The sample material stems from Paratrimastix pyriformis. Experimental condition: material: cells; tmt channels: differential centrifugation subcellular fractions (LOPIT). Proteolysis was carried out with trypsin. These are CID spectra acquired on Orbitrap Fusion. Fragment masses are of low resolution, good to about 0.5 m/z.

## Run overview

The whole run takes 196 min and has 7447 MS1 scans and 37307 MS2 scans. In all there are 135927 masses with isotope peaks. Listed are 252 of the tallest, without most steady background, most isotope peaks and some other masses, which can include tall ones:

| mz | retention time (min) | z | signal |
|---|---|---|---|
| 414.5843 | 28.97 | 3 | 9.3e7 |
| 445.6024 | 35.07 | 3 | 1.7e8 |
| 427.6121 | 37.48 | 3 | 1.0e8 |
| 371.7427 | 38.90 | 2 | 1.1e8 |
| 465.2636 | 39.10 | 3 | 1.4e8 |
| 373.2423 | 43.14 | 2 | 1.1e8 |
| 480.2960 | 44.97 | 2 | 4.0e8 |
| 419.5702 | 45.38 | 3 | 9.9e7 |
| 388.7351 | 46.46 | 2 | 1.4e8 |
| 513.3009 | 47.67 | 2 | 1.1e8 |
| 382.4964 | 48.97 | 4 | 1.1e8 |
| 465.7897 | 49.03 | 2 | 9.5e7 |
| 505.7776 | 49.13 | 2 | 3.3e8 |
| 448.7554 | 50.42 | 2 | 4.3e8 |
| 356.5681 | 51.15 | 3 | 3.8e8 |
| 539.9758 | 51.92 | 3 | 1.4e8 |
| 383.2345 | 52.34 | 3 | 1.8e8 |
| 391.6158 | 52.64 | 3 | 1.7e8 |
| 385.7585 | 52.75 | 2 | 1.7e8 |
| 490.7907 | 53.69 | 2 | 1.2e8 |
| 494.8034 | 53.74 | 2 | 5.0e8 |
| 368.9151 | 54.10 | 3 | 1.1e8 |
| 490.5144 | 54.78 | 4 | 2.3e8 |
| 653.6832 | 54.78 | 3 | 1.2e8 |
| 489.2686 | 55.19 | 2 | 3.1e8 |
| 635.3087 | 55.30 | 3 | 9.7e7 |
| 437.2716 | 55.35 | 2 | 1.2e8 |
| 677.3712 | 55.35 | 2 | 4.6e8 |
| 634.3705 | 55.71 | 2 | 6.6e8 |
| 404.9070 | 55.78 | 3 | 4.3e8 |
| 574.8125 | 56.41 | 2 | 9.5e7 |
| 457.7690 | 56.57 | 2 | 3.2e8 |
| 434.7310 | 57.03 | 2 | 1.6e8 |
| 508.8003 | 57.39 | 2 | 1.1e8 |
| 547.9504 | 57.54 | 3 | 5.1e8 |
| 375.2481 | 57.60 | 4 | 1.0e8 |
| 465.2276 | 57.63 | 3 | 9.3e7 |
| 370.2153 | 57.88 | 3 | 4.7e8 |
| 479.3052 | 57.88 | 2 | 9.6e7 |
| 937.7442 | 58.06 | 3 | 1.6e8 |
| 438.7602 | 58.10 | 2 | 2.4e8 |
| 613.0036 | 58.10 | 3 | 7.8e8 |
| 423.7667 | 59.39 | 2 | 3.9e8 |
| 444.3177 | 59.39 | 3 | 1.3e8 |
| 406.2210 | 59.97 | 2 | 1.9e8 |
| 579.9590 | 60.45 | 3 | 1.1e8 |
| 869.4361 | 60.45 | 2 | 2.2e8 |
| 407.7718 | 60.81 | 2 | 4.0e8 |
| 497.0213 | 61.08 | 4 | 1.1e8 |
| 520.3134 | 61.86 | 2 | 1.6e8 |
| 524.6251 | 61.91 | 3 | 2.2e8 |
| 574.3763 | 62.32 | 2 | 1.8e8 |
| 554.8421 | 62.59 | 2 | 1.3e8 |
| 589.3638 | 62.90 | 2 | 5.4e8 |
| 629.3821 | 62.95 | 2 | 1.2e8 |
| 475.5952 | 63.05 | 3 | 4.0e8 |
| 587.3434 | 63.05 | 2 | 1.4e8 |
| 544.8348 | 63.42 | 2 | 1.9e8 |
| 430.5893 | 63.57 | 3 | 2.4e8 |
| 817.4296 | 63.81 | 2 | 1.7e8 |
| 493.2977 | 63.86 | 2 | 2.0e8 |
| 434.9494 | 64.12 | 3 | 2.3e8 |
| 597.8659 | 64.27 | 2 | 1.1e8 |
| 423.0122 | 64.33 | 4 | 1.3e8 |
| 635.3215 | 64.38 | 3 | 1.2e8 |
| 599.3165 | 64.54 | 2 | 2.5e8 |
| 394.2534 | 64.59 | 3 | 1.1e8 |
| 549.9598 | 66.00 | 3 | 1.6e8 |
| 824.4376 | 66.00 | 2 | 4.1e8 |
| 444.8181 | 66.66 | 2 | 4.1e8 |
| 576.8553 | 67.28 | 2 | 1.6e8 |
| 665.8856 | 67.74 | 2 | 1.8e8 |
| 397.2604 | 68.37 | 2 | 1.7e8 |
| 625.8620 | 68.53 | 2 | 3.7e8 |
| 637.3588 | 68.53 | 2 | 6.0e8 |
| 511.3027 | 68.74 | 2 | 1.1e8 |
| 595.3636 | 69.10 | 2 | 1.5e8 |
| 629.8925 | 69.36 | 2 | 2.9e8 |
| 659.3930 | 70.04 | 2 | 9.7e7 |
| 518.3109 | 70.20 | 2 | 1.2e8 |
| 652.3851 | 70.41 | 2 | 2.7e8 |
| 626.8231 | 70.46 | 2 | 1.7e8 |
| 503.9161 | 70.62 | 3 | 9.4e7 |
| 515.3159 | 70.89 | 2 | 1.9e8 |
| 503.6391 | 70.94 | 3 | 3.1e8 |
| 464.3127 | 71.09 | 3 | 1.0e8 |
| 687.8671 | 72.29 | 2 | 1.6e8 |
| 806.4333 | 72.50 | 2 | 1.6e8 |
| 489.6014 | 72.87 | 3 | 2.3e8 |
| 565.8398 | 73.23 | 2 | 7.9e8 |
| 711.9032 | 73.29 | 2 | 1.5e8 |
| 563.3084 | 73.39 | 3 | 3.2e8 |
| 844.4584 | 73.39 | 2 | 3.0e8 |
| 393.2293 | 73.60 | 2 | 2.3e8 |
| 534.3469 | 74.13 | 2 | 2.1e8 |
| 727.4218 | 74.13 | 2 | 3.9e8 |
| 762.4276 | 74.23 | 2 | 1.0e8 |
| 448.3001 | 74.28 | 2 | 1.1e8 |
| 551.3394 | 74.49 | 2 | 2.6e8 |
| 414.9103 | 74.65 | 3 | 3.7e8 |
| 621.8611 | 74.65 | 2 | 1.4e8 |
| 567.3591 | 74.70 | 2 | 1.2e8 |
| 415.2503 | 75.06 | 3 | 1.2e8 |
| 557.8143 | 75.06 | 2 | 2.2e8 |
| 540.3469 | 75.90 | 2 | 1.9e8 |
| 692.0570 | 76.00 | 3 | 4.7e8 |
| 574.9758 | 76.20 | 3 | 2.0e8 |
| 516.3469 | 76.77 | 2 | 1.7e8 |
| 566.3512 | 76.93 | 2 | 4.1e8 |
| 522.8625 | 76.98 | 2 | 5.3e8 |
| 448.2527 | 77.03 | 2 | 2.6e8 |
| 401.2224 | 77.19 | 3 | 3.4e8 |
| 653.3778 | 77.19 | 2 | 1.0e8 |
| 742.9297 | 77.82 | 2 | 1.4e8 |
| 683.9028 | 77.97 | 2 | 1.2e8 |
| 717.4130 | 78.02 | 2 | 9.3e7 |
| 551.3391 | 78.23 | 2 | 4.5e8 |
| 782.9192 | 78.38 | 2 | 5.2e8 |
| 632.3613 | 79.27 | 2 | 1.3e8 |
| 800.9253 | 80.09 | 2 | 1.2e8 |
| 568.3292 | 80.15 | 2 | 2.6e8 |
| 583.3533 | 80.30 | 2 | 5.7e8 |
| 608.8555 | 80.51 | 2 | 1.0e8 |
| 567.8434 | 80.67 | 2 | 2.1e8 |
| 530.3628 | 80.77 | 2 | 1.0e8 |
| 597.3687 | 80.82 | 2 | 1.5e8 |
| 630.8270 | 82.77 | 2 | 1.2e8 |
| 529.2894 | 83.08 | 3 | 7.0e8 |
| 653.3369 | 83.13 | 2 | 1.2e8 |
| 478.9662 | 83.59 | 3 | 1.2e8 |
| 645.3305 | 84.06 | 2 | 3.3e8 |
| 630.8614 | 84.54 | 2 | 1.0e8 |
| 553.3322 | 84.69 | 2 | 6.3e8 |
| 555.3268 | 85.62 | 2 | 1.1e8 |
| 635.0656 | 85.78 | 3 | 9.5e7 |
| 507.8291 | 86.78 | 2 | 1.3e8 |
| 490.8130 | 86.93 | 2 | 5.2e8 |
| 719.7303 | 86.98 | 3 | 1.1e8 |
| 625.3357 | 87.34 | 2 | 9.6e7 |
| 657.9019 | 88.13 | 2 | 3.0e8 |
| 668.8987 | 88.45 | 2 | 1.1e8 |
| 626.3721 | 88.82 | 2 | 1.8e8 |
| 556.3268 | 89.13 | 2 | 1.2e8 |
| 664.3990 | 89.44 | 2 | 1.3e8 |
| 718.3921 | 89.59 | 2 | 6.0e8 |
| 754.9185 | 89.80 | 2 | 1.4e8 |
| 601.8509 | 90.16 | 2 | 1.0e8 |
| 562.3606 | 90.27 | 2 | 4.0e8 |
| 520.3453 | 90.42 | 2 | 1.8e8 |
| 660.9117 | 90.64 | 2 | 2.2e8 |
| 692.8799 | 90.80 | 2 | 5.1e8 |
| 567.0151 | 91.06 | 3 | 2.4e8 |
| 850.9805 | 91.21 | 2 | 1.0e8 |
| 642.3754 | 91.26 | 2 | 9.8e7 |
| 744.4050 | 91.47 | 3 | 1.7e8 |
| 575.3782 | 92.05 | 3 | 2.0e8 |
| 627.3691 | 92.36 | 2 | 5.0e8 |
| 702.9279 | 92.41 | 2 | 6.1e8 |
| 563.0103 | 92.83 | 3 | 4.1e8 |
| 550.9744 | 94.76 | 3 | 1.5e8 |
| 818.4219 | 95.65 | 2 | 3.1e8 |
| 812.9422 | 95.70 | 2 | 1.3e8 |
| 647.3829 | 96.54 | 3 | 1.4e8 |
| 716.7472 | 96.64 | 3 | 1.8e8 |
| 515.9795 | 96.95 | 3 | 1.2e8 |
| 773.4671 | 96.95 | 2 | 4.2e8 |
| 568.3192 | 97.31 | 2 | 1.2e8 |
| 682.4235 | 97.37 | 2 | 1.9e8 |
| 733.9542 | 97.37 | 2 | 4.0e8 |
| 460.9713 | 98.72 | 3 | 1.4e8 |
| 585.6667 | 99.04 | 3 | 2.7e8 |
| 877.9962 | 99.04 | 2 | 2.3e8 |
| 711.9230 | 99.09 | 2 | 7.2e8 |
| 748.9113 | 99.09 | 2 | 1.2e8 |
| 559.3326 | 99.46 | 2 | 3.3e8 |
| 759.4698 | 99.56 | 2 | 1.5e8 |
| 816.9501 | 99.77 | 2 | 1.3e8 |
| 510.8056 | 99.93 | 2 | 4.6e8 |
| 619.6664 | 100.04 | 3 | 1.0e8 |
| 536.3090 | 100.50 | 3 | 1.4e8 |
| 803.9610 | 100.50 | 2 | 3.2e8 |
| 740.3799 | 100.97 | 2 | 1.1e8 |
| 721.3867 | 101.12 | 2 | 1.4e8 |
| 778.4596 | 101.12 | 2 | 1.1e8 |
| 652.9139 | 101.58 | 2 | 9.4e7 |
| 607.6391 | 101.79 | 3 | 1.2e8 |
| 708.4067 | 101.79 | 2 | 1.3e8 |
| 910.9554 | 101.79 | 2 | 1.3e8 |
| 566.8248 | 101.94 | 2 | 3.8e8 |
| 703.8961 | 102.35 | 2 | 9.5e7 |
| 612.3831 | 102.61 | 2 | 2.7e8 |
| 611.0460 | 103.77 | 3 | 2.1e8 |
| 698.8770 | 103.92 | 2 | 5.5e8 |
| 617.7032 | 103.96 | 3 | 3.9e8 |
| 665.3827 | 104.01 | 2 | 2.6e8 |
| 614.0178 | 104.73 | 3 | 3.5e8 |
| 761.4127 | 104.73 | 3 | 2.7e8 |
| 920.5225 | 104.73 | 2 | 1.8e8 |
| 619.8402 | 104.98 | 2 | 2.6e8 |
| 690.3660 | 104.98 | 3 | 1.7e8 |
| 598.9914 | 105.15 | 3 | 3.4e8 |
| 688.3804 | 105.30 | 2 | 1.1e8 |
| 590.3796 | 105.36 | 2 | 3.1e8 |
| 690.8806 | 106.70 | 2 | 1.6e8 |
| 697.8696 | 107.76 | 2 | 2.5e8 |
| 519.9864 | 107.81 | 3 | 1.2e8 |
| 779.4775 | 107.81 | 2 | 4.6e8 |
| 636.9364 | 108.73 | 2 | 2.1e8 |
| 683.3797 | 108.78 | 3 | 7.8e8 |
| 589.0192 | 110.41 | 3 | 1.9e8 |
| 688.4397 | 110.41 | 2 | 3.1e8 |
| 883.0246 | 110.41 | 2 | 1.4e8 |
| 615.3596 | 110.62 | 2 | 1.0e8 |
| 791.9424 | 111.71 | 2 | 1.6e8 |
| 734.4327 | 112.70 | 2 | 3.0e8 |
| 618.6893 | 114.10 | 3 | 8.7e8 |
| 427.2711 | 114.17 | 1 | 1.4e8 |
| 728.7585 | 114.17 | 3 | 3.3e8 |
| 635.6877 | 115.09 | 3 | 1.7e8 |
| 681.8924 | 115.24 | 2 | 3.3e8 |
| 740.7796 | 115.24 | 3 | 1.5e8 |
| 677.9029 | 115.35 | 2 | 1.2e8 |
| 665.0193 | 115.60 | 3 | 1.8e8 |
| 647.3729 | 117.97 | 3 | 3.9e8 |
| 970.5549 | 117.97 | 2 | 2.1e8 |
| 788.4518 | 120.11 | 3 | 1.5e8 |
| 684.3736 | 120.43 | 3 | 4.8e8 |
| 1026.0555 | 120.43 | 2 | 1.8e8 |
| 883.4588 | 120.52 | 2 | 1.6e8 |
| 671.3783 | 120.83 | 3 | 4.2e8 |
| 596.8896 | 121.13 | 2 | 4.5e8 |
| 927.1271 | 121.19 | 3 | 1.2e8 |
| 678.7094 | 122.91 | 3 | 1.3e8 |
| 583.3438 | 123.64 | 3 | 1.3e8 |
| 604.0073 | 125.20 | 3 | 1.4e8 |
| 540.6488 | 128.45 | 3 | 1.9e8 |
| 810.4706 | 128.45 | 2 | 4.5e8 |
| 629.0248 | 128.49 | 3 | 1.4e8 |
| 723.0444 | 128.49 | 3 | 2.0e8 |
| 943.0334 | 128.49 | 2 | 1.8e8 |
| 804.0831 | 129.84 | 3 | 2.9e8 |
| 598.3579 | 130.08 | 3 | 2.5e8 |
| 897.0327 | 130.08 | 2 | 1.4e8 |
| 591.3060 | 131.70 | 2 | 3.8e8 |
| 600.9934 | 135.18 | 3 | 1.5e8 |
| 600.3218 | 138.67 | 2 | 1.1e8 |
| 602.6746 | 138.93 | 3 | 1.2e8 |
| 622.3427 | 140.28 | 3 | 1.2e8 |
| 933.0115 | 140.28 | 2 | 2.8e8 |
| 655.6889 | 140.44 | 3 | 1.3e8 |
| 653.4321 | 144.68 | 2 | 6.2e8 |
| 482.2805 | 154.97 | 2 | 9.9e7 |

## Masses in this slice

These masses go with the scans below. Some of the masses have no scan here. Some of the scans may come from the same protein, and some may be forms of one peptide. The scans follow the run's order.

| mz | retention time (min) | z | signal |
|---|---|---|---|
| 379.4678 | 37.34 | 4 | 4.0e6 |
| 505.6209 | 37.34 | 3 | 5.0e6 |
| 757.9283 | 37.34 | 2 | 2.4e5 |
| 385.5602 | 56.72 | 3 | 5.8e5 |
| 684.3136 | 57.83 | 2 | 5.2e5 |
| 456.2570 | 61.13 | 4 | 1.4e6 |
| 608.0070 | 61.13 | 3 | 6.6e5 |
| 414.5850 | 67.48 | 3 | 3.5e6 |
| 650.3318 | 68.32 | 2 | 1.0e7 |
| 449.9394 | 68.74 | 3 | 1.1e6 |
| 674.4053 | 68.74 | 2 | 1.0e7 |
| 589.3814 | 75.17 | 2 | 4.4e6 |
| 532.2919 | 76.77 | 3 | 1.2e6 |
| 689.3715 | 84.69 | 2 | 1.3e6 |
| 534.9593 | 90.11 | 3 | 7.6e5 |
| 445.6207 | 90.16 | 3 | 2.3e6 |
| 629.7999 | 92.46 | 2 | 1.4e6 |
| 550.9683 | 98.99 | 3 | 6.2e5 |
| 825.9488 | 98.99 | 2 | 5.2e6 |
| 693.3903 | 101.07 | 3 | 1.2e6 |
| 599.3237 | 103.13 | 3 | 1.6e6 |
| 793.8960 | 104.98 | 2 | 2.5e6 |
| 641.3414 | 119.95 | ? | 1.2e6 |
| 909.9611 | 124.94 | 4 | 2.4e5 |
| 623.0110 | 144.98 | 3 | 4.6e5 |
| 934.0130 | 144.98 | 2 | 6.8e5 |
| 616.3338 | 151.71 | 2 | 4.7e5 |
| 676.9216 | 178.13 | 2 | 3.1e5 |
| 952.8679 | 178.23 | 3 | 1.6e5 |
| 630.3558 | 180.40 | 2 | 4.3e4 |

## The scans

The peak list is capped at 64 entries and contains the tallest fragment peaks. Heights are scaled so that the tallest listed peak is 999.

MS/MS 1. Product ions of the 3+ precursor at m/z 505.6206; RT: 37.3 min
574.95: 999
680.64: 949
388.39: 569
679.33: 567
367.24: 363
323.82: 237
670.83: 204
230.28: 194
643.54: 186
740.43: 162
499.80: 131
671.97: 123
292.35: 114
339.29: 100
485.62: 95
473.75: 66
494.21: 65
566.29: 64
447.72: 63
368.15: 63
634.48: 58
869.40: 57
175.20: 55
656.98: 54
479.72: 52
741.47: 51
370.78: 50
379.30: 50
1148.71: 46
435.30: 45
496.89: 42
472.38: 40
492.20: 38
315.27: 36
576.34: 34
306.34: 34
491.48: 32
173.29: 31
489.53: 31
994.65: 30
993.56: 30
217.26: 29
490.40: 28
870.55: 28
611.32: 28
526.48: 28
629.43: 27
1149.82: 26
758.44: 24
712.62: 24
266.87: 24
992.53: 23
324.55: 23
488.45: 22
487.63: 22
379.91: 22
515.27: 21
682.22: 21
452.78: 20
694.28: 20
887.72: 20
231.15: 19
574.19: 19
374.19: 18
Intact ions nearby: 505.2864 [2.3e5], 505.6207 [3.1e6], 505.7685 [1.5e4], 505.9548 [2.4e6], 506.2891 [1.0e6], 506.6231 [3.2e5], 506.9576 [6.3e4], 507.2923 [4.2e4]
What it could be:
- [TMT6plex]-HPFEENK[TMT6plex]R: near certain
From: Nicotinate phosphoribosyltransferase (PAPYR_260, A0ABQ8UV92)
Peak labels:
- y1, 175.20
- y3²⁺, 323.82
- y4²⁺, 388.39
- y5²⁺, 452.78
- y6²⁺, 526.48
- y7, 1148.71
- y7²⁺, 574.95
- b1, 367.24
- b3, 611.32
- b4, 740.43
- b4²⁺, 370.78
- b5, 869.40
- b5²⁺, 435.30
- b7²⁺, 670.83
- y3-NH3, 629.43
- a1, 339.29
- prec-H2O³⁺, 499.80
- b1 M+1, 368.15
- b4 M+1, 741.47
- b5 M+1, 870.55
- y7 M+1, 1149.82

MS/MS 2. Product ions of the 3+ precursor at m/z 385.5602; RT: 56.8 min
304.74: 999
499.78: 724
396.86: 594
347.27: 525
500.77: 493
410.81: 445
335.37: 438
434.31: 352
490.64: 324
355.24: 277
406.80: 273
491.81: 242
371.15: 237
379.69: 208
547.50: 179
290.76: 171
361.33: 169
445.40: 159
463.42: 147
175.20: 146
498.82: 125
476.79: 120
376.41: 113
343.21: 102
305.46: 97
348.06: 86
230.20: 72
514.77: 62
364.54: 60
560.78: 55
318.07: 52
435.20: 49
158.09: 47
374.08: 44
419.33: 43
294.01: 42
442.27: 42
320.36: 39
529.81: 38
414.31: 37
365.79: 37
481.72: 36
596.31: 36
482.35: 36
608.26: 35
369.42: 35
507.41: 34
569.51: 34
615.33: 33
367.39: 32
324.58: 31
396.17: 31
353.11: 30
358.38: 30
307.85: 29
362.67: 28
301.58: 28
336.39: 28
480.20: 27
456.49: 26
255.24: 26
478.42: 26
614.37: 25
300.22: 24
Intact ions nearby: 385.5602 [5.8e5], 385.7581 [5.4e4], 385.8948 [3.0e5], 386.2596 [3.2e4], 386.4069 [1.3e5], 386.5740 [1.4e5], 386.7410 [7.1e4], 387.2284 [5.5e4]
What it could be: no peptide assigned

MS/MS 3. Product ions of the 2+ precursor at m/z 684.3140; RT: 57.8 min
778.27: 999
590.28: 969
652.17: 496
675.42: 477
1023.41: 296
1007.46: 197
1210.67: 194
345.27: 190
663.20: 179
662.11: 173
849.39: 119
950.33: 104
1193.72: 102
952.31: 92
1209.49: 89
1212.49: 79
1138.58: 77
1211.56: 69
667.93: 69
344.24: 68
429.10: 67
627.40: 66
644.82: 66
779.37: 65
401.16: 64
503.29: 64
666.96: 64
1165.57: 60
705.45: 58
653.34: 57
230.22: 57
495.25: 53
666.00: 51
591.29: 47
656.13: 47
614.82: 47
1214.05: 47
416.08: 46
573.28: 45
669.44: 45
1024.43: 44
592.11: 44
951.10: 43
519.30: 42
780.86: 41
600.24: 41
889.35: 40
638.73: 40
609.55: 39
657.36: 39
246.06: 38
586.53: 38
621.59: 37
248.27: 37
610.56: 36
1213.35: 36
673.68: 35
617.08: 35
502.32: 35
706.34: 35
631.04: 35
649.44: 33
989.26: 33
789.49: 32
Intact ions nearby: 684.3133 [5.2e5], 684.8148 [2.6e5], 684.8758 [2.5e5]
What it could be:
- [TMT6plex]-DASC[Carbamidomethyl]DATGWR: near certain
From: Intraflagellar transport protein 57 (PAPYR_6447, A0ABQ8UKD1)
Peak labels:
- y4, 519.30
- y5, 590.28
- y6, 705.45
- y8, 952.31
- y9, 1023.41
- b1, 345.27
- b2, 416.08
- b3, 503.29
- b4, 663.20
- b5, 778.27
- b6, 849.39
- b7, 950.33
- b8, 1007.46
- b9, 1193.72
- y3-NH3, 401.16
- y4-NH3, 502.32
- y5-NH3, 573.28
- b8-H2O, 989.26
- prec-H2O²⁺, 675.42
- y5 M+1, 591.29
- y6 M+1, 706.34
- b5 M+1, 779.37
- y9 M+1, 1024.43

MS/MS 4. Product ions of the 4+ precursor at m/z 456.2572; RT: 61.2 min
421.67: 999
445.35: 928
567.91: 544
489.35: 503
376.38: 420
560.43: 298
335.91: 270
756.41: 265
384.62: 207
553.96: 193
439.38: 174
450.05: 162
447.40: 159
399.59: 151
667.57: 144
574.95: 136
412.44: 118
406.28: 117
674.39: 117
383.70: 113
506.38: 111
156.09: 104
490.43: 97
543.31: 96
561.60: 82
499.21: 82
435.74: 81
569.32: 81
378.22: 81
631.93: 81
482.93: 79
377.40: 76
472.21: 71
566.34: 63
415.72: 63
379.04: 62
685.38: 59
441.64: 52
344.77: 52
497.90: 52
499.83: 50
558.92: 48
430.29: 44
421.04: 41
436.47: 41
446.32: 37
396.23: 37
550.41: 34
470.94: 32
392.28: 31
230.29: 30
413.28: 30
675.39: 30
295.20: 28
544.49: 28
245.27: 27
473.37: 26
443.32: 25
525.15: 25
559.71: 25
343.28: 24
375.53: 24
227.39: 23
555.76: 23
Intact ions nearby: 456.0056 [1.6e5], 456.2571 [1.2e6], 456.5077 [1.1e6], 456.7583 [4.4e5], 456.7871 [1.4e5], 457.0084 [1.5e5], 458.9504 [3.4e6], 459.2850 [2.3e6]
What it could be:
- [TMT6plex]-IEAMHADHQALK[TMT6plex]: near certain
From: Intraflagellar transport protein 57 (PAPYR_6447, A0ABQ8UKD1)
Peak labels:
- y1, 376.38
- y2, 489.35
- y3, 560.43
- y4²⁺, 344.77
- y6²⁺, 470.94
- y7²⁺, 506.38
- y8²⁺, 574.95
- y8³⁺, 383.70
- b1, 343.28
- b3, 543.31
- b4, 674.39
- b5²⁺, 406.28
- b7²⁺, 499.21
- b8²⁺, 567.91
- b9²⁺, 631.93
- b9³⁺, 421.67
- b10²⁺, 667.57
- b10³⁺, 445.35
- y1 M+1, 377.40
- y2 M+1, 490.43
- b3 M+1, 544.49
- y3 M+1, 561.60
- b4 M+1, 675.39

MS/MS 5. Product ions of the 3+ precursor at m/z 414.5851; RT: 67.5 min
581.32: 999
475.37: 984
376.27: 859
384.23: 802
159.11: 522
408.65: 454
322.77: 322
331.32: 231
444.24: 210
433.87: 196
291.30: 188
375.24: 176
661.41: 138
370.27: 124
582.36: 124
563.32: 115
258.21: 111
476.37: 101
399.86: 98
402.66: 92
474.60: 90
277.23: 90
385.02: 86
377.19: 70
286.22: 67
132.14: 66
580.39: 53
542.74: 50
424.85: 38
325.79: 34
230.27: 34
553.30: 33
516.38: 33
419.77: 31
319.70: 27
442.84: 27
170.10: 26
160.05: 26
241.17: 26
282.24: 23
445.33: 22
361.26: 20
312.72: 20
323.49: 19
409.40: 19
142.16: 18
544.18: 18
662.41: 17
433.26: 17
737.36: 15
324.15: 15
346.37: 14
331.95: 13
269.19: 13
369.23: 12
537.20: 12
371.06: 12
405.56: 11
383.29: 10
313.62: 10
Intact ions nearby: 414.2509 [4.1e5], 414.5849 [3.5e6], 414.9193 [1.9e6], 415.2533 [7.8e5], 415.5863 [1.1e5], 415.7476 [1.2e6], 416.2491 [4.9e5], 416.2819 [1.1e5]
What it could be: no peptide assigned

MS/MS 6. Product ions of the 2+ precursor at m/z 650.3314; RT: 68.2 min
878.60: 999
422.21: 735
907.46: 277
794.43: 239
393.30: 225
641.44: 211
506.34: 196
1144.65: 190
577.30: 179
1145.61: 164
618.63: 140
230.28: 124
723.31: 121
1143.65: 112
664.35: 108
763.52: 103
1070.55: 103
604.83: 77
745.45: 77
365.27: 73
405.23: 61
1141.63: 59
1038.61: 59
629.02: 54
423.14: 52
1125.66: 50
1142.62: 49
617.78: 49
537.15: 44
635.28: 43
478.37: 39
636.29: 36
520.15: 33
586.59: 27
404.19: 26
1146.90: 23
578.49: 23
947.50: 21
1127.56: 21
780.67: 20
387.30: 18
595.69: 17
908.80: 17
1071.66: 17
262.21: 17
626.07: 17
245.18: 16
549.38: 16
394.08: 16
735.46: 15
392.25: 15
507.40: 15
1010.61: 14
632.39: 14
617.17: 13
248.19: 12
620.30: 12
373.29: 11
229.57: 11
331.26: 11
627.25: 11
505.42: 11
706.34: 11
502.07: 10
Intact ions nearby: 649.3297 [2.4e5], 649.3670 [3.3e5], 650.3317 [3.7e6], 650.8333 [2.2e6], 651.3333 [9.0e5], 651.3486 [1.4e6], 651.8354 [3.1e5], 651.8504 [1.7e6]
What it could be:
- [TMT6plex]-YLASVDC[Carbamidomethyl]SR: near certain
From: Nicotinate phosphoribosyltransferase (PAPYR_260, A0ABQ8UV92)
Peak labels:
- y2, 262.21
- y3, 422.21
- y4, 537.15
- y6, 723.31
- y7, 794.43
- y8, 907.46
- b1, 393.30
- b2, 506.34
- b3, 577.30
- b4, 664.35
- b5, 763.52
- b6, 878.60
- b7, 1038.61
- b8, 1125.66
- y3-H2O, 404.19
- y3-NH3, 405.23
- y4-NH3, 520.15
- b5-H2O, 745.45
- a1, 365.27
- a2, 478.37
- prec-H2O²⁺, 641.44
- y3 M+1, 423.14
- b2 M+1, 507.40
- b3 M+1, 578.49

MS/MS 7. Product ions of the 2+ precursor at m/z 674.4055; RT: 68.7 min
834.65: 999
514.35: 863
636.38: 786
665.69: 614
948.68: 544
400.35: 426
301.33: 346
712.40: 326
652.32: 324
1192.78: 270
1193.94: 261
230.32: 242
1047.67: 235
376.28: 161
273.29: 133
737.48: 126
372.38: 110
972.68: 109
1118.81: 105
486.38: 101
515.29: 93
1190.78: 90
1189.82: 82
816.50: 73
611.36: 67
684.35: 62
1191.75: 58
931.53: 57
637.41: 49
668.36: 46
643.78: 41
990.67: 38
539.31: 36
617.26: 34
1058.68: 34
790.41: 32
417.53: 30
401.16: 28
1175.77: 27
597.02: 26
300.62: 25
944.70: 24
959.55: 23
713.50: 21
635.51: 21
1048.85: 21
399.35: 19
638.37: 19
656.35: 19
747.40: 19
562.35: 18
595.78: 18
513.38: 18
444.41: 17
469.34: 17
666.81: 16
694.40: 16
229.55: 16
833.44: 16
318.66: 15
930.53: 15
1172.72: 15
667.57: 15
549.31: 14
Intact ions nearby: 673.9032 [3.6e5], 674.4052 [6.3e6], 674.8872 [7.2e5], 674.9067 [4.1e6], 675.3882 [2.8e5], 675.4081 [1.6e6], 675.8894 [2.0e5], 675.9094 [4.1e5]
What it could be:
- [TMT6plex]-AVNPTPYK[TMT6plex]: near certain
From: Nicotinate phosphoribosyltransferase (PAPYR_260, A0ABQ8UV92)
Peak labels:
- y1, 376.28
- y2, 539.31
- y3, 636.38
- y4, 737.48
- y5, 834.65
- y6, 948.68
- y7, 1047.67
- b1, 301.33
- b2, 400.35
- b3, 514.35
- b4, 611.36
- b5, 712.40
- b7, 972.68
- y5-H2O, 816.50
- y6-NH3, 931.53
- a1, 273.29
- a2, 372.38
- a3, 486.38
- a7, 944.70
- prec-H2O²⁺, 665.69
- b2 M+1, 401.16
- b3 M+1, 515.29
- y3 M+1, 637.41
- b5 M+1, 713.50
- y7 M+1, 1048.85

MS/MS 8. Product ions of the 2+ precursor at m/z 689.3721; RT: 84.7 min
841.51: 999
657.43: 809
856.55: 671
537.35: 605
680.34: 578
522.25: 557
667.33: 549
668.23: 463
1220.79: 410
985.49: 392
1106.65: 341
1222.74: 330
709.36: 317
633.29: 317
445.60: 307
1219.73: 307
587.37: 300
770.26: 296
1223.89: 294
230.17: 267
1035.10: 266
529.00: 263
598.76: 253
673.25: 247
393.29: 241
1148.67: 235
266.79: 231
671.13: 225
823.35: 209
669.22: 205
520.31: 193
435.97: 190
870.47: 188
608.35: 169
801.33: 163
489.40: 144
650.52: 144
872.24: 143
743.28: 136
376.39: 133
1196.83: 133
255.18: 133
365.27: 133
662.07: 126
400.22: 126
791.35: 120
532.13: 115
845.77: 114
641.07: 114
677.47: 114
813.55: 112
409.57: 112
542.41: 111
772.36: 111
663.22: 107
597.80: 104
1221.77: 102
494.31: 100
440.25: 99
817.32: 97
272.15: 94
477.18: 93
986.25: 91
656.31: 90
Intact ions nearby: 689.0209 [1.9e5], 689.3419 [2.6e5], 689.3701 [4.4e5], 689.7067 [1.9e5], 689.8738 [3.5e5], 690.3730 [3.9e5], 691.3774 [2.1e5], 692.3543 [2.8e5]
What it could be:
- [TMT6plex]-YEFTAPPAPR: near certain
From: Uncharacterized protein (PAPYR_4640, A0ABQ8UJE6)
Peak labels:
- y2, 272.15
- y4, 440.25
- y5, 537.35
- y6, 608.35
- y7, 709.36
- y8, 856.55
- y9, 985.49
- b1, 393.29
- b2, 522.25
- b4, 770.26
- b5, 841.51
- b8, 1106.65
- y2-NH3, 255.18
- y5-NH3, 520.31
- b5-H2O, 823.35
- a1, 365.27
- a2, 494.31
- prec-H2O²⁺, 680.34

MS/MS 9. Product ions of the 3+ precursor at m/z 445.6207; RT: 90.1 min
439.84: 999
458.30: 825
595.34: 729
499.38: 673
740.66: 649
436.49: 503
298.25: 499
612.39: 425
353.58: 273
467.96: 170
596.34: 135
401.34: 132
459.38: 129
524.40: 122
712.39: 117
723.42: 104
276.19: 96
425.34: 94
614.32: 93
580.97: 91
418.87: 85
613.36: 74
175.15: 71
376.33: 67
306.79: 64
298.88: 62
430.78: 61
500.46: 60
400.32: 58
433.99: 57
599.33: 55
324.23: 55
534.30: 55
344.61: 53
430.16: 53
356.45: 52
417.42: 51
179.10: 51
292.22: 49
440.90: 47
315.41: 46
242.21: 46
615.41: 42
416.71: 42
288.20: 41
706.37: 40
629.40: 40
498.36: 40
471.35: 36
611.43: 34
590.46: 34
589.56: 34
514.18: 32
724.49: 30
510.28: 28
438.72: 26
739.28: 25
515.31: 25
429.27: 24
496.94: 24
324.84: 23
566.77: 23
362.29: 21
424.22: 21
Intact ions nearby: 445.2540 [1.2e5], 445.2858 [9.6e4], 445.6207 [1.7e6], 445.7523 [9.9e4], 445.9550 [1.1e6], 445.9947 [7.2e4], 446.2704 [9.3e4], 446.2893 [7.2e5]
What it could be:
- [TMT6plex]-IGVLQHGLLR: near certain
From: Intraflagellar transport protein 57 (PAPYR_6447, A0ABQ8UKD1)
Peak labels:
- y1, 175.15
- y2, 288.20
- y3, 401.34
- y4, 458.30
- y5, 595.34
- y5²⁺, 298.25
- y6, 723.42
- y7²⁺, 418.87
- y9²⁺, 496.94
- b2, 400.32
- b3, 499.38
- b4, 612.39
- b7²⁺, 467.96
- b8²⁺, 524.40
- b9²⁺, 580.97
- a3, 471.35
- y4 M+1, 459.38
- b3 M+1, 500.46
- y5 M+1, 596.34
- b4 M+1, 613.36
- y6 M+1, 724.49

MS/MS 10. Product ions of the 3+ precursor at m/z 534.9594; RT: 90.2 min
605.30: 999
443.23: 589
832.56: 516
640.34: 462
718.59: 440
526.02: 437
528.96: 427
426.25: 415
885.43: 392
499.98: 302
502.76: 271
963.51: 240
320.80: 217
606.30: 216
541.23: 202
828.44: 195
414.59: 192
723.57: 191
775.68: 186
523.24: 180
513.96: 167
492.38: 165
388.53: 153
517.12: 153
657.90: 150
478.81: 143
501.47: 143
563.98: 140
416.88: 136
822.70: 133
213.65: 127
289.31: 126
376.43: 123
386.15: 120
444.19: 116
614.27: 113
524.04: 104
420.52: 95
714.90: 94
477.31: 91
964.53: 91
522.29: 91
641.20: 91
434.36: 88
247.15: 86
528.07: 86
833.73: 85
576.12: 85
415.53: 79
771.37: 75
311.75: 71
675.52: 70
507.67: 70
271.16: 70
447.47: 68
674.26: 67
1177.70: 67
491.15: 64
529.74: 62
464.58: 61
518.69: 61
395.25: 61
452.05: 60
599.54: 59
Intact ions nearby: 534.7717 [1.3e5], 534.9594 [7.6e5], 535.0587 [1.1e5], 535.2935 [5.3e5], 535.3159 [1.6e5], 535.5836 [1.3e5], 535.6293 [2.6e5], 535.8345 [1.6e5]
What it could be:
- [TMT6plex]-VYIIGGMVDHNR: near certain
From: tRNA (guanine(9)-N(1))-methyltransferase (PAPYR_9382, A0ABQ8UDA8)
Peak labels:
- y2, 289.31
- y3, 426.25
- y3²⁺, 213.65
- y4, 541.23
- y5, 640.34
- y5²⁺, 320.80
- y6, 771.37
- y6²⁺, 386.15
- y7, 828.44
- y7²⁺, 414.59
- y8, 885.43
- y8²⁺, 443.23
- y9²⁺, 499.98
- b2, 492.38
- b3, 605.30
- b4, 718.59
- b6, 832.56
- b6²⁺, 416.88
- b7, 963.51
- b9, 1177.70
- b10²⁺, 657.90
- b11²⁺, 714.90
- y4-H2O, 523.24
- y8-H2O²⁺, 434.36
- prec-H2O³⁺, 528.96
- b3 M+1, 606.30
- y5 M+1, 641.20
- b6 M+1, 833.73
- b7 M+1, 964.53

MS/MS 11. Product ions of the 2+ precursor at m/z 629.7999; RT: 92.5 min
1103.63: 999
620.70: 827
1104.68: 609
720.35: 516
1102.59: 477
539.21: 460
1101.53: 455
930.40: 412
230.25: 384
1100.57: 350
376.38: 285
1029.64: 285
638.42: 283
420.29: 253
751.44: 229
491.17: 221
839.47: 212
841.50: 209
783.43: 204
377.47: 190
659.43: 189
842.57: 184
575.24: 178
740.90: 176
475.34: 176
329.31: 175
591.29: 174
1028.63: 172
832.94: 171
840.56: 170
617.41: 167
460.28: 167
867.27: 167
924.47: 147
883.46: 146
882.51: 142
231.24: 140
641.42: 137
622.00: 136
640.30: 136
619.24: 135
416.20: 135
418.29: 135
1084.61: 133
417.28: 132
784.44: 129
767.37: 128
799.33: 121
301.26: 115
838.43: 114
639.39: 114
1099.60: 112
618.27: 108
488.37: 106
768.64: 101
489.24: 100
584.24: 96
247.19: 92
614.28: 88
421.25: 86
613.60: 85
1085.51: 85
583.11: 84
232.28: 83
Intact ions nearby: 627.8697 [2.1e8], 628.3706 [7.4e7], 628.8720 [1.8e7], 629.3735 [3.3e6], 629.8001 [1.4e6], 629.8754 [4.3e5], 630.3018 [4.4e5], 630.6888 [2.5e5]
What it could be:
- [TMT6plex]-VMMEFGC[Carbamidomethyl]R: near certain
From: Nicotinate phosphoribosyltransferase (PAPYR_260, A0ABQ8UV92)
Peak labels:
- y4, 539.21
- y6, 799.33
- y7, 930.40
- b1, 329.31
- b2, 460.28
- b3, 591.29
- b4, 720.35
- b5, 867.27
- b6, 924.47
- b7, 1084.61
- a1, 301.26
- prec-H2O²⁺, 620.70
- b7 M+1, 1085.51

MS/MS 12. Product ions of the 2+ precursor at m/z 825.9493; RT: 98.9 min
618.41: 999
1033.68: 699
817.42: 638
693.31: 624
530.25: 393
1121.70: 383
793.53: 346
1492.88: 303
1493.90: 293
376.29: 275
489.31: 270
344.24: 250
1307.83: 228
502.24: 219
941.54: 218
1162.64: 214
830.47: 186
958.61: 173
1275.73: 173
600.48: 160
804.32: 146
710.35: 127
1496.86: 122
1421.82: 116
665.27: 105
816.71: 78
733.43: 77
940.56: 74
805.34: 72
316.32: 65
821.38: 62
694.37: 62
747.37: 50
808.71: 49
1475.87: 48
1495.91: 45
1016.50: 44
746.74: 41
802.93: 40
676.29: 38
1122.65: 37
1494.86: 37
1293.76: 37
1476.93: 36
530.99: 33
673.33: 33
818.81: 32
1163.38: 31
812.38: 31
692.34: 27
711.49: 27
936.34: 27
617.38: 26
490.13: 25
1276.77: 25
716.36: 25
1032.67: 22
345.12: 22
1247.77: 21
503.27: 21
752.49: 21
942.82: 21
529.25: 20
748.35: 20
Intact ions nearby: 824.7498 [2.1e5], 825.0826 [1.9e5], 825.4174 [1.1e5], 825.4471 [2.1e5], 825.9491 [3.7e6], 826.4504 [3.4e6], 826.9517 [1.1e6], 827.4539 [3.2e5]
What it could be:
- [TMT6plex]-NWYQPDELK[TMT6plex]: near certain
From: Pregnancy-associated plasma protein A (PAPYR_7678, A0ABQ8UCF1)
Peak labels:
- y1, 376.29
- y2, 489.31
- y3, 618.41
- y4, 733.43
- y5, 830.47
- y6, 958.61
- y7, 1121.70
- y8, 1307.83
- b1, 344.24
- b2, 530.25
- b3, 693.31
- b4, 821.38
- b6, 1033.68
- b7, 1162.64
- b8, 1275.73
- y3-H2O, 600.48
- y4-NH3, 716.36
- y5-H2O, 812.38
- y6-H2O, 940.56
- y6-NH3, 941.54
- b3-NH3, 676.29
- b4-NH3, 804.32
- b6-NH3, 1016.50
- a1, 316.32
- a2, 502.24
- a3, 665.27
- y2 M+1, 490.13
- b3 M+1, 694.37
- b4-NH3 M+1, 805.34
- y7 M+1, 1122.65
- b8 M+1, 1276.77

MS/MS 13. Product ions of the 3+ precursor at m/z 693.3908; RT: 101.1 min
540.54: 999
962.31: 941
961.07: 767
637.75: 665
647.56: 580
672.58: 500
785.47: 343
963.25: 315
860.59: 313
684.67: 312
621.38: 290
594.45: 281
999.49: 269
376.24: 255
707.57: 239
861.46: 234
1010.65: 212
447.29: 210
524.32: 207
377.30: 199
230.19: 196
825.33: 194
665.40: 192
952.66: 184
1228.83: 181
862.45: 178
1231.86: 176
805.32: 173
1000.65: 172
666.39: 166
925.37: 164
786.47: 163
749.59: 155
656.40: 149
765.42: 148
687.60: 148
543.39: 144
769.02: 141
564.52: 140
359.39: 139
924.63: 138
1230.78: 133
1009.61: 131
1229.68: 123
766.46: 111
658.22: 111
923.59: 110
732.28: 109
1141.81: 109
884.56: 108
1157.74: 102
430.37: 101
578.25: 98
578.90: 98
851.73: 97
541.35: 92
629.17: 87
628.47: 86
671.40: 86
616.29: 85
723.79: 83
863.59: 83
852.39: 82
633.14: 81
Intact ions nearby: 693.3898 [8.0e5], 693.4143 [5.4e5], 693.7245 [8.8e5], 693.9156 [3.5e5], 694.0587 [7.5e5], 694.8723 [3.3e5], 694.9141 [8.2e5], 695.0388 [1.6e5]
What it could be:
- [TMT6plex]-EALLEVDREEAFAK[TMT6plex]: near certain
From: Lysine methyltransferase (PAPYR_2604, A0ABQ8UPN8)
Peak labels:
- y1, 376.24
- y2, 447.29
- y3, 594.45
- y4, 665.40
- y6, 923.59
- y7²⁺, 540.54
- y9²⁺, 647.56
- y13²⁺, 860.59
- b3, 543.39
- b4, 656.40
- b5, 785.47
- b6, 884.56
- b7, 999.49
- b8²⁺, 578.25
- b10²⁺, 707.57
- prec-H2O³⁺, 687.60
- b5 M+1, 786.47
- b7 M+1, 1000.65

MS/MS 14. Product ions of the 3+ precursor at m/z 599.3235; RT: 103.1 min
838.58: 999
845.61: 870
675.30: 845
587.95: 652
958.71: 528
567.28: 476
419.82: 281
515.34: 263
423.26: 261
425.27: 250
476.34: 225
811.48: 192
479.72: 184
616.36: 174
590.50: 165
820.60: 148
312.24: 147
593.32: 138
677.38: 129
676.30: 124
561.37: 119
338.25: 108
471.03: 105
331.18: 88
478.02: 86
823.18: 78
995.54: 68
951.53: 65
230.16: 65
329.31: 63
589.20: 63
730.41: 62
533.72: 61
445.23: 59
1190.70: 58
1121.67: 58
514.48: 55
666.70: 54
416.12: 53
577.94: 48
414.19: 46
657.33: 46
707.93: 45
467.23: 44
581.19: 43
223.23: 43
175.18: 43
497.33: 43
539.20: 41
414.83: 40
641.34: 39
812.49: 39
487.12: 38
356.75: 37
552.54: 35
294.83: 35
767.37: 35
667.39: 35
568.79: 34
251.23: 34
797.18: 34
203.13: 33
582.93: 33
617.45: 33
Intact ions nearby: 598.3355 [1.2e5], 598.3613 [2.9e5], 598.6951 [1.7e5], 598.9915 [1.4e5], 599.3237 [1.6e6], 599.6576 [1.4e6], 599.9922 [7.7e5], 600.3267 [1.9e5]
What it could be:
- [TMT6plex]-VSVTNDLYSYIHR: near certain
From: Nicotinate phosphoribosyltransferase (PAPYR_260, A0ABQ8UV92)
Peak labels:
- y1, 175.18
- y2, 312.24
- y3, 425.27
- y4, 587.95
- y4²⁺, 294.83
- y5, 675.30
- y5²⁺, 338.25
- y6, 838.58
- y6²⁺, 419.82
- y7, 951.53
- y7²⁺, 476.34
- y8²⁺, 533.72
- y10²⁺, 641.34
- b1, 329.31
- b2, 416.12
- b3, 515.34
- b4, 616.36
- b5, 730.41
- b6, 845.61
- b6²⁺, 423.26
- b7, 958.71
- b7²⁺, 479.72
- b8, 1121.67
- b8²⁺, 561.37
- b12²⁺, 811.48
- y5-H2O, 657.33
- b3-H2O, 497.33
- b7-H2O²⁺, 471.03
- b9-H2O, 1190.70
- b10-H2O²⁺, 677.38
- prec-H2O³⁺, 593.32
- b4 M+1, 617.45
- y5 M+1, 676.30

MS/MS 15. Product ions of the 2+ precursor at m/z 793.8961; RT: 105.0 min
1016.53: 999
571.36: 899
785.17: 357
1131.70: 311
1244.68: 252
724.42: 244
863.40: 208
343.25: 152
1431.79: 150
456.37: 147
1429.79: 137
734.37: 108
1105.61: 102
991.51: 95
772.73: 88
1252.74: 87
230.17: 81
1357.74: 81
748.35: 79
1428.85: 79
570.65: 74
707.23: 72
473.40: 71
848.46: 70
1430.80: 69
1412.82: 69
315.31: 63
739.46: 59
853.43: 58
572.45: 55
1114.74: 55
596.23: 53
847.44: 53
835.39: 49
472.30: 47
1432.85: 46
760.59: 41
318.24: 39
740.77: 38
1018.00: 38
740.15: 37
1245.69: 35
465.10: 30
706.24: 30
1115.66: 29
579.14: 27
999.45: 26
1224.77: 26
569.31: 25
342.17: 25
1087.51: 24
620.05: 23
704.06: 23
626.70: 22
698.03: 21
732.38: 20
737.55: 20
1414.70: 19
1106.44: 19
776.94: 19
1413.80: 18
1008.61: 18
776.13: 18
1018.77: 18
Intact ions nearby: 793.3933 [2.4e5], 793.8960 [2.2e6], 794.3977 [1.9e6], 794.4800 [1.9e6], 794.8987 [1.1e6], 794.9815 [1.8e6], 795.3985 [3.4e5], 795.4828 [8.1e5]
What it could be:
- [TMT6plex]-LLDYEQNFC[Carbamidomethyl]R: near certain
From: Intraflagellar transport protein 57 (PAPYR_6447, A0ABQ8UKD1)
Peak labels:
- y4, 596.23
- y5, 724.42
- y6, 853.43
- y7, 1016.53
- y8, 1131.70
- y9, 1244.68
- b1, 343.25
- b2, 456.37
- b3, 571.36
- b4, 734.37
- b5, 863.40
- b6, 991.51
- b7, 1105.61
- b8, 1252.74
- b9, 1412.82
- y2-NH3, 318.24
- y3-NH3, 465.10
- y4-NH3, 579.14
- y5-NH3, 707.23
- y6-H2O, 835.39
- y7-NH3, 999.45
- b7-H2O, 1087.51
- a1, 315.31
- a8, 1224.77
- prec-H2O²⁺, 785.17
- b3 M+1, 572.45
- b7 M+1, 1106.44
- y9 M+1, 1245.69
- b9 M+1, 1413.80

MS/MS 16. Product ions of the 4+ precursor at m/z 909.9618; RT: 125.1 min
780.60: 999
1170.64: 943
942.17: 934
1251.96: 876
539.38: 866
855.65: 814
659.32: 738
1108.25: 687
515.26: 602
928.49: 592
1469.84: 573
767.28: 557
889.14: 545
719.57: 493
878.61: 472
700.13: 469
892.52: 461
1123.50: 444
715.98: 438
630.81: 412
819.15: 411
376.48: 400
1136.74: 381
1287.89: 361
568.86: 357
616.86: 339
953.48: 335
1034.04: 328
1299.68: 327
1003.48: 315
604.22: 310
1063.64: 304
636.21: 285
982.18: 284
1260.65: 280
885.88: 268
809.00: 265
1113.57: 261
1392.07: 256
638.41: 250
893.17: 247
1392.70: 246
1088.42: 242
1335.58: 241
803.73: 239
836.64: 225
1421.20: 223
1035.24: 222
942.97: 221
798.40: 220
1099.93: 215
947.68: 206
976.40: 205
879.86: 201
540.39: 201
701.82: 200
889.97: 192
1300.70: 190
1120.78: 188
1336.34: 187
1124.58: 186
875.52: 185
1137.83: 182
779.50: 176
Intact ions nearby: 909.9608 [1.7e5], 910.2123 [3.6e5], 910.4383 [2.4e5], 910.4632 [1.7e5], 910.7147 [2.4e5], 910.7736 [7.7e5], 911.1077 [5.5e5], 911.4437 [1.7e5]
What it could be:
- [TMT6plex]-EQGHAIDTFGIGTNLVTC[Carbamidomethyl]QNDPALGC[Carbamidomethyl]VYK[TMT6plex]: very likely
From: Nicotinate phosphoribosyltransferase (PAPYR_260, A0ABQ8UV92)
Peak labels:
- y1, 376.48
- y2, 539.38
- y5, 855.65
- y8, 1136.74
- y9, 1251.96
- b11²⁺, 700.13
- b15²⁺, 892.52
- b16²⁺, 942.17
- b22²⁺, 1299.68
- b23²⁺, 1335.58
- b24²⁺, 1392.07
- y4-H2O, 780.60
- y2 M+1, 540.39
- y8 M+1, 1137.83

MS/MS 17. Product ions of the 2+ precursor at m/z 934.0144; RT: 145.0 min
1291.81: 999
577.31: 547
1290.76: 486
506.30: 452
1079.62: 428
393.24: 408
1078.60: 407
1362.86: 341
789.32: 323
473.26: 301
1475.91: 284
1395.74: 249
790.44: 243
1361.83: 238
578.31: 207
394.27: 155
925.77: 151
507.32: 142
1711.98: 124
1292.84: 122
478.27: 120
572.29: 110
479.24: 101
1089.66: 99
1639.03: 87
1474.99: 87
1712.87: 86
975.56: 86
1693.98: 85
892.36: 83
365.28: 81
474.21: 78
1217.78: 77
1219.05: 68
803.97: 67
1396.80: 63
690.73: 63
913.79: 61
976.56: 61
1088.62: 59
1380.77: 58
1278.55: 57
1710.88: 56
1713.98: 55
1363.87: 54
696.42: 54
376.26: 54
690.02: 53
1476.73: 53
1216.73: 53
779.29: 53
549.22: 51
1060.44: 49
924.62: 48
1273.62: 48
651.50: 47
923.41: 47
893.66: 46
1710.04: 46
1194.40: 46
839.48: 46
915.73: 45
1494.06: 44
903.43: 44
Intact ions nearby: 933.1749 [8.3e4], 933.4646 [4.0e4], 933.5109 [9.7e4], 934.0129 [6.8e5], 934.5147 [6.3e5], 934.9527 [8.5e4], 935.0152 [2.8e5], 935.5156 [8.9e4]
What it could be:
- [TMT6plex]-YLAPDSVLQYIAER: near certain
From: Nicotinamide-nucleotide adenylyltransferase (PAPYR_10117, A0ABQ8UBN3)
Peak labels:
- y5, 651.50
- y6, 779.29
- y7, 892.36
- y9, 1078.60
- y11, 1290.76
- b1, 393.24
- b2, 506.30
- b3, 577.31
- b5, 789.32
- b7, 975.56
- b8, 1088.62
- b9, 1216.73
- y11-NH3, 1273.62
- b11-NH3, 1475.91
- a1, 365.28
- a2, 478.27
- a3, 549.22
- y12 or b10-H2O, 1361.83
- y13 or b11-H2O, 1474.99
- prec-NH3²⁺, 925.77
- b1 M+1, 394.27
- b2 M+1, 507.32
- b3 M+1, 578.31
- b7 M+1, 976.56
- b11-NH3 M+1, 1476.73

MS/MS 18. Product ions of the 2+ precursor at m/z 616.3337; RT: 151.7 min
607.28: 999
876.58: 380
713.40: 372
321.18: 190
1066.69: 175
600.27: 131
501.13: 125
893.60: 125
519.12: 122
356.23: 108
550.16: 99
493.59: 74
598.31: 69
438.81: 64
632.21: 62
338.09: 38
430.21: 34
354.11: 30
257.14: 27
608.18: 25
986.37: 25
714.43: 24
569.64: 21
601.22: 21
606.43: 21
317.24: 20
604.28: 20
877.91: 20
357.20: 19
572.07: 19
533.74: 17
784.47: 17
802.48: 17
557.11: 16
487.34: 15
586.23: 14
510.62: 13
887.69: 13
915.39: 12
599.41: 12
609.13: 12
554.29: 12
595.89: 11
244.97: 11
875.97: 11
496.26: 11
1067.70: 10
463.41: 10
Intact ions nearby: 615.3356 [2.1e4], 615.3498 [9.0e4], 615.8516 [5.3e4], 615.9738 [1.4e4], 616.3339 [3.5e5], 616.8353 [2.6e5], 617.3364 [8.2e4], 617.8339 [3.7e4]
What it could be: none found

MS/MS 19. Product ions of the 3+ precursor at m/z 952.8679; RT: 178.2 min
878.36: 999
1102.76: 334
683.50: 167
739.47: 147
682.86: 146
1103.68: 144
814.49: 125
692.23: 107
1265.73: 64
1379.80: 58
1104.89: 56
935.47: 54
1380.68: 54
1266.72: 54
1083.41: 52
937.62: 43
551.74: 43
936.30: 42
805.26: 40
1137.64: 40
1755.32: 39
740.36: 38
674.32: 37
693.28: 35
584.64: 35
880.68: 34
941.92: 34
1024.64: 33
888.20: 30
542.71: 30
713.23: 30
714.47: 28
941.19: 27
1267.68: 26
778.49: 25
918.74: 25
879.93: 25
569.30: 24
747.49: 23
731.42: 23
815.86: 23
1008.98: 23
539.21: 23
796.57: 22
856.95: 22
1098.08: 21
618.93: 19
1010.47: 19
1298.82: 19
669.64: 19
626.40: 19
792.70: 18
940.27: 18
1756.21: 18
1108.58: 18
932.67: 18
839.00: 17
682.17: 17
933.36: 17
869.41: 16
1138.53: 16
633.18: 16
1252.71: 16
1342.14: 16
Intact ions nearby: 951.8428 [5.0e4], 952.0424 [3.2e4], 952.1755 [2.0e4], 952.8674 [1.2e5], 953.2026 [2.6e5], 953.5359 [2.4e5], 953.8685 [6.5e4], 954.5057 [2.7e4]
What it could be:
- [TMT6plex]-QLLETPLLNLINYPSLIC[Carbamidomethyl]TNAAR: near certain
From: Nicotinate phosphoribosyltransferase (PAPYR_260, A0ABQ8UV92)
Peak labels:
- y6, 692.23
- y8, 918.74
- y10, 1102.76
- y11, 1265.73
- y12, 1379.80
- b3, 584.64
- b5, 814.49
- b7, 1024.64
- b10²⁺, 682.86
- b11²⁺, 739.47
- b13, 1755.32
- b13²⁺, 878.36
- b17²⁺, 1083.41
- y6-H2O, 674.32
- y6 M+1, 693.28
- y10 M+1, 1103.68
- y11 M+1, 1266.72
- y12 M+1, 1380.68
- b13 M+1, 1756.21

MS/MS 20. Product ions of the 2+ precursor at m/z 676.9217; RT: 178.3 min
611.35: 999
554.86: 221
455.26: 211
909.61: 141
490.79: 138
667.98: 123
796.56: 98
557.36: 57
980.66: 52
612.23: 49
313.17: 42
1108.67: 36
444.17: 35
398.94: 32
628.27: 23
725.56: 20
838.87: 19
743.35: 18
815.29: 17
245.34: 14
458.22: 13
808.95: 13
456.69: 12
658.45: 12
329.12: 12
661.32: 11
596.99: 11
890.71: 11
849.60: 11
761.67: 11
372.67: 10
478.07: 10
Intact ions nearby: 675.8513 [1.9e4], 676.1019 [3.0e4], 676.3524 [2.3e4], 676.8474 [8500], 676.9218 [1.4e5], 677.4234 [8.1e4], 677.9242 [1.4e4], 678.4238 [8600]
What it could be:
- [TMT6plex]-VEGPLAIAQLL: near certain
From: Nicotinate phosphoribosyltransferase (PAPYR_260, A0ABQ8UV92)
Peak labels:
- y4, 444.17
- y5, 557.36
- y6, 628.27
- b5, 725.56
- b6, 796.56
- b7, 909.61
- b8, 980.66
- b9, 1108.67
- y6-NH3, 611.35
- prec-H2O²⁺, 667.98

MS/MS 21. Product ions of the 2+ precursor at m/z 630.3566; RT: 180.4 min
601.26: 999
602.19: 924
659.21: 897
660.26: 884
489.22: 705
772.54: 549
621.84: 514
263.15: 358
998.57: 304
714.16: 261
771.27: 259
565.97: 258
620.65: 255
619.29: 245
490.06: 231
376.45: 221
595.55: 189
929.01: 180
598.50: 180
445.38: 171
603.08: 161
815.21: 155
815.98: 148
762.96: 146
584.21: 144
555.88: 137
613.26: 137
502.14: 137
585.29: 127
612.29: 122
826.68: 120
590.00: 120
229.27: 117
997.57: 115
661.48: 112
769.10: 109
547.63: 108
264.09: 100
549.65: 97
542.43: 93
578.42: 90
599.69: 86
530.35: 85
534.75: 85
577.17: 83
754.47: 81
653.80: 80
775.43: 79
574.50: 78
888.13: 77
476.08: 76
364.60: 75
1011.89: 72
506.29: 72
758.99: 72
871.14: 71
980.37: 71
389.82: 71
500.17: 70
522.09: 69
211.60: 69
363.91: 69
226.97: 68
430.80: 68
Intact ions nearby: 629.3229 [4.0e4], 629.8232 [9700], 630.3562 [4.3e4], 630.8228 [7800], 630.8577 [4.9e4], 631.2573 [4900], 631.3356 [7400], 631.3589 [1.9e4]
What it could be: not identified

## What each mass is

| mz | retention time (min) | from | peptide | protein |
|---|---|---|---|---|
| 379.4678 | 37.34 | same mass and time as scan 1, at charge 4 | [TMT6plex]-HPFEENK[TMT6plex]R | Nicotinate phosphoribosyltransferase (A0ABQ8UV92) |
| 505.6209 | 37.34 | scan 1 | [TMT6plex]-HPFEENK[TMT6plex]R | Nicotinate phosphoribosyltransferase (A0ABQ8UV92) |
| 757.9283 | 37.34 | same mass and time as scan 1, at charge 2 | [TMT6plex]-HPFEENK[TMT6plex]R | Nicotinate phosphoribosyltransferase (A0ABQ8UV92) |
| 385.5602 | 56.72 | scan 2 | unknown | - |
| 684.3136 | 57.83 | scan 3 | [TMT6plex]-DASC[Carbamidomethyl]DATGWR | Intraflagellar transport protein 57 (A0ABQ8UKD1) |
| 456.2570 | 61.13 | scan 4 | [TMT6plex]-IEAMHADHQALK[TMT6plex] | Intraflagellar transport protein 57 (A0ABQ8UKD1) |
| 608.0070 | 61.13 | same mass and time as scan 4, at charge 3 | [TMT6plex]-IEAMHADHQALK[TMT6plex] | Intraflagellar transport protein 57 (A0ABQ8UKD1) |
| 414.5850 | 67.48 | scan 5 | unknown | - |
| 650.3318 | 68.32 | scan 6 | [TMT6plex]-YLASVDC[Carbamidomethyl]SR | Nicotinate phosphoribosyltransferase (A0ABQ8UV92) |
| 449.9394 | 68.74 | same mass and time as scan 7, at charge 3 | [TMT6plex]-AVNPTPYK[TMT6plex] | Nicotinate phosphoribosyltransferase (A0ABQ8UV92) |
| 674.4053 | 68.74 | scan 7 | [TMT6plex]-AVNPTPYK[TMT6plex] | Nicotinate phosphoribosyltransferase (A0ABQ8UV92) |
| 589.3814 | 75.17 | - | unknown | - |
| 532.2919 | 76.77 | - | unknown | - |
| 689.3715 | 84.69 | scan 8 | [TMT6plex]-YEFTAPPAPR | Uncharacterized protein (A0ABQ8UJE6) |
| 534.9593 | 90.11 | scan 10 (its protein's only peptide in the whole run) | [TMT6plex]-VYIIGGMVDHNR | tRNA (guanine(9)-N(1))-methyltransferase (A0ABQ8UDA8) (rests on one peptide) |
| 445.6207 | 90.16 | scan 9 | [TMT6plex]-IGVLQHGLLR | Intraflagellar transport protein 57 (A0ABQ8UKD1) |
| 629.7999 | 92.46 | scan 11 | [TMT6plex]-VMMEFGC[Carbamidomethyl]R | Nicotinate phosphoribosyltransferase (A0ABQ8UV92) |
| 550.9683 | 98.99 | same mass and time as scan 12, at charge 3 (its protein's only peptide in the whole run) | [TMT6plex]-NWYQPDELK[TMT6plex] | Pregnancy-associated plasma protein A (A0ABQ8UCF1) (rests on one peptide) |
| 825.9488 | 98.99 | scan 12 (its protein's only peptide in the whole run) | [TMT6plex]-NWYQPDELK[TMT6plex] | Pregnancy-associated plasma protein A (A0ABQ8UCF1) (rests on one peptide) |
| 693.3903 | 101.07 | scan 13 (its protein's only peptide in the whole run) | [TMT6plex]-EALLEVDREEAFAK[TMT6plex] | Lysine methyltransferase (A0ABQ8UPN8) (rests on one peptide) |
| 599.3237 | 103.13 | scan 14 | [TMT6plex]-VSVTNDLYSYIHR | Nicotinate phosphoribosyltransferase (A0ABQ8UV92) |
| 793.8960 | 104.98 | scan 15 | [TMT6plex]-LLDYEQNFC[Carbamidomethyl]R | Intraflagellar transport protein 57 (A0ABQ8UKD1) |
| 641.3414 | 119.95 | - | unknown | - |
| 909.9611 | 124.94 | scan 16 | [TMT6plex]-EQGHAIDTFGIGTNLVTC[Carbamidomethyl]QNDPALGC[Carbamidomethyl]VYK[TMT6plex] | Nicotinate phosphoribosyltransferase (A0ABQ8UV92) |
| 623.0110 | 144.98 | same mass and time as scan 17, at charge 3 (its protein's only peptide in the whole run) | [TMT6plex]-YLAPDSVLQYIAER | Nicotinamide-nucleotide adenylyltransferase (A0ABQ8UBN3) (rests on one peptide) |
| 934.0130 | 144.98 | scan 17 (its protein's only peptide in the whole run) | [TMT6plex]-YLAPDSVLQYIAER | Nicotinamide-nucleotide adenylyltransferase (A0ABQ8UBN3) (rests on one peptide) |
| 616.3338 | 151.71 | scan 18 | unknown | - |
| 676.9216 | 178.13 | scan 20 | [TMT6plex]-VEGPLAIAQLL | Nicotinate phosphoribosyltransferase (A0ABQ8UV92) |
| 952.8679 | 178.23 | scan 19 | [TMT6plex]-QLLETPLLNLINYPSLIC[Carbamidomethyl]TNAAR | Nicotinate phosphoribosyltransferase (A0ABQ8UV92) |
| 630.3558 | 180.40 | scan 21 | unknown | - |

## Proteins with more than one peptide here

- Scans 1, 6, 7, 11, 14, 16, 19 and 20: 8 peptides of Nicotinate phosphoribosyltransferase (PAPYR_260, A0ABQ8UV92). These scans cover residues 94-102, 123-153, 163-170, 361-389, 452-459 and 507-527 of its 539 residues.
- Scans 3, 4, 9 and 15: 4 peptides of Intraflagellar transport protein 57 (PAPYR_6447, A0ABQ8UKD1). These scans cover residues 85-94, 285-294, 323-334 and 490-499 of its 569 residues.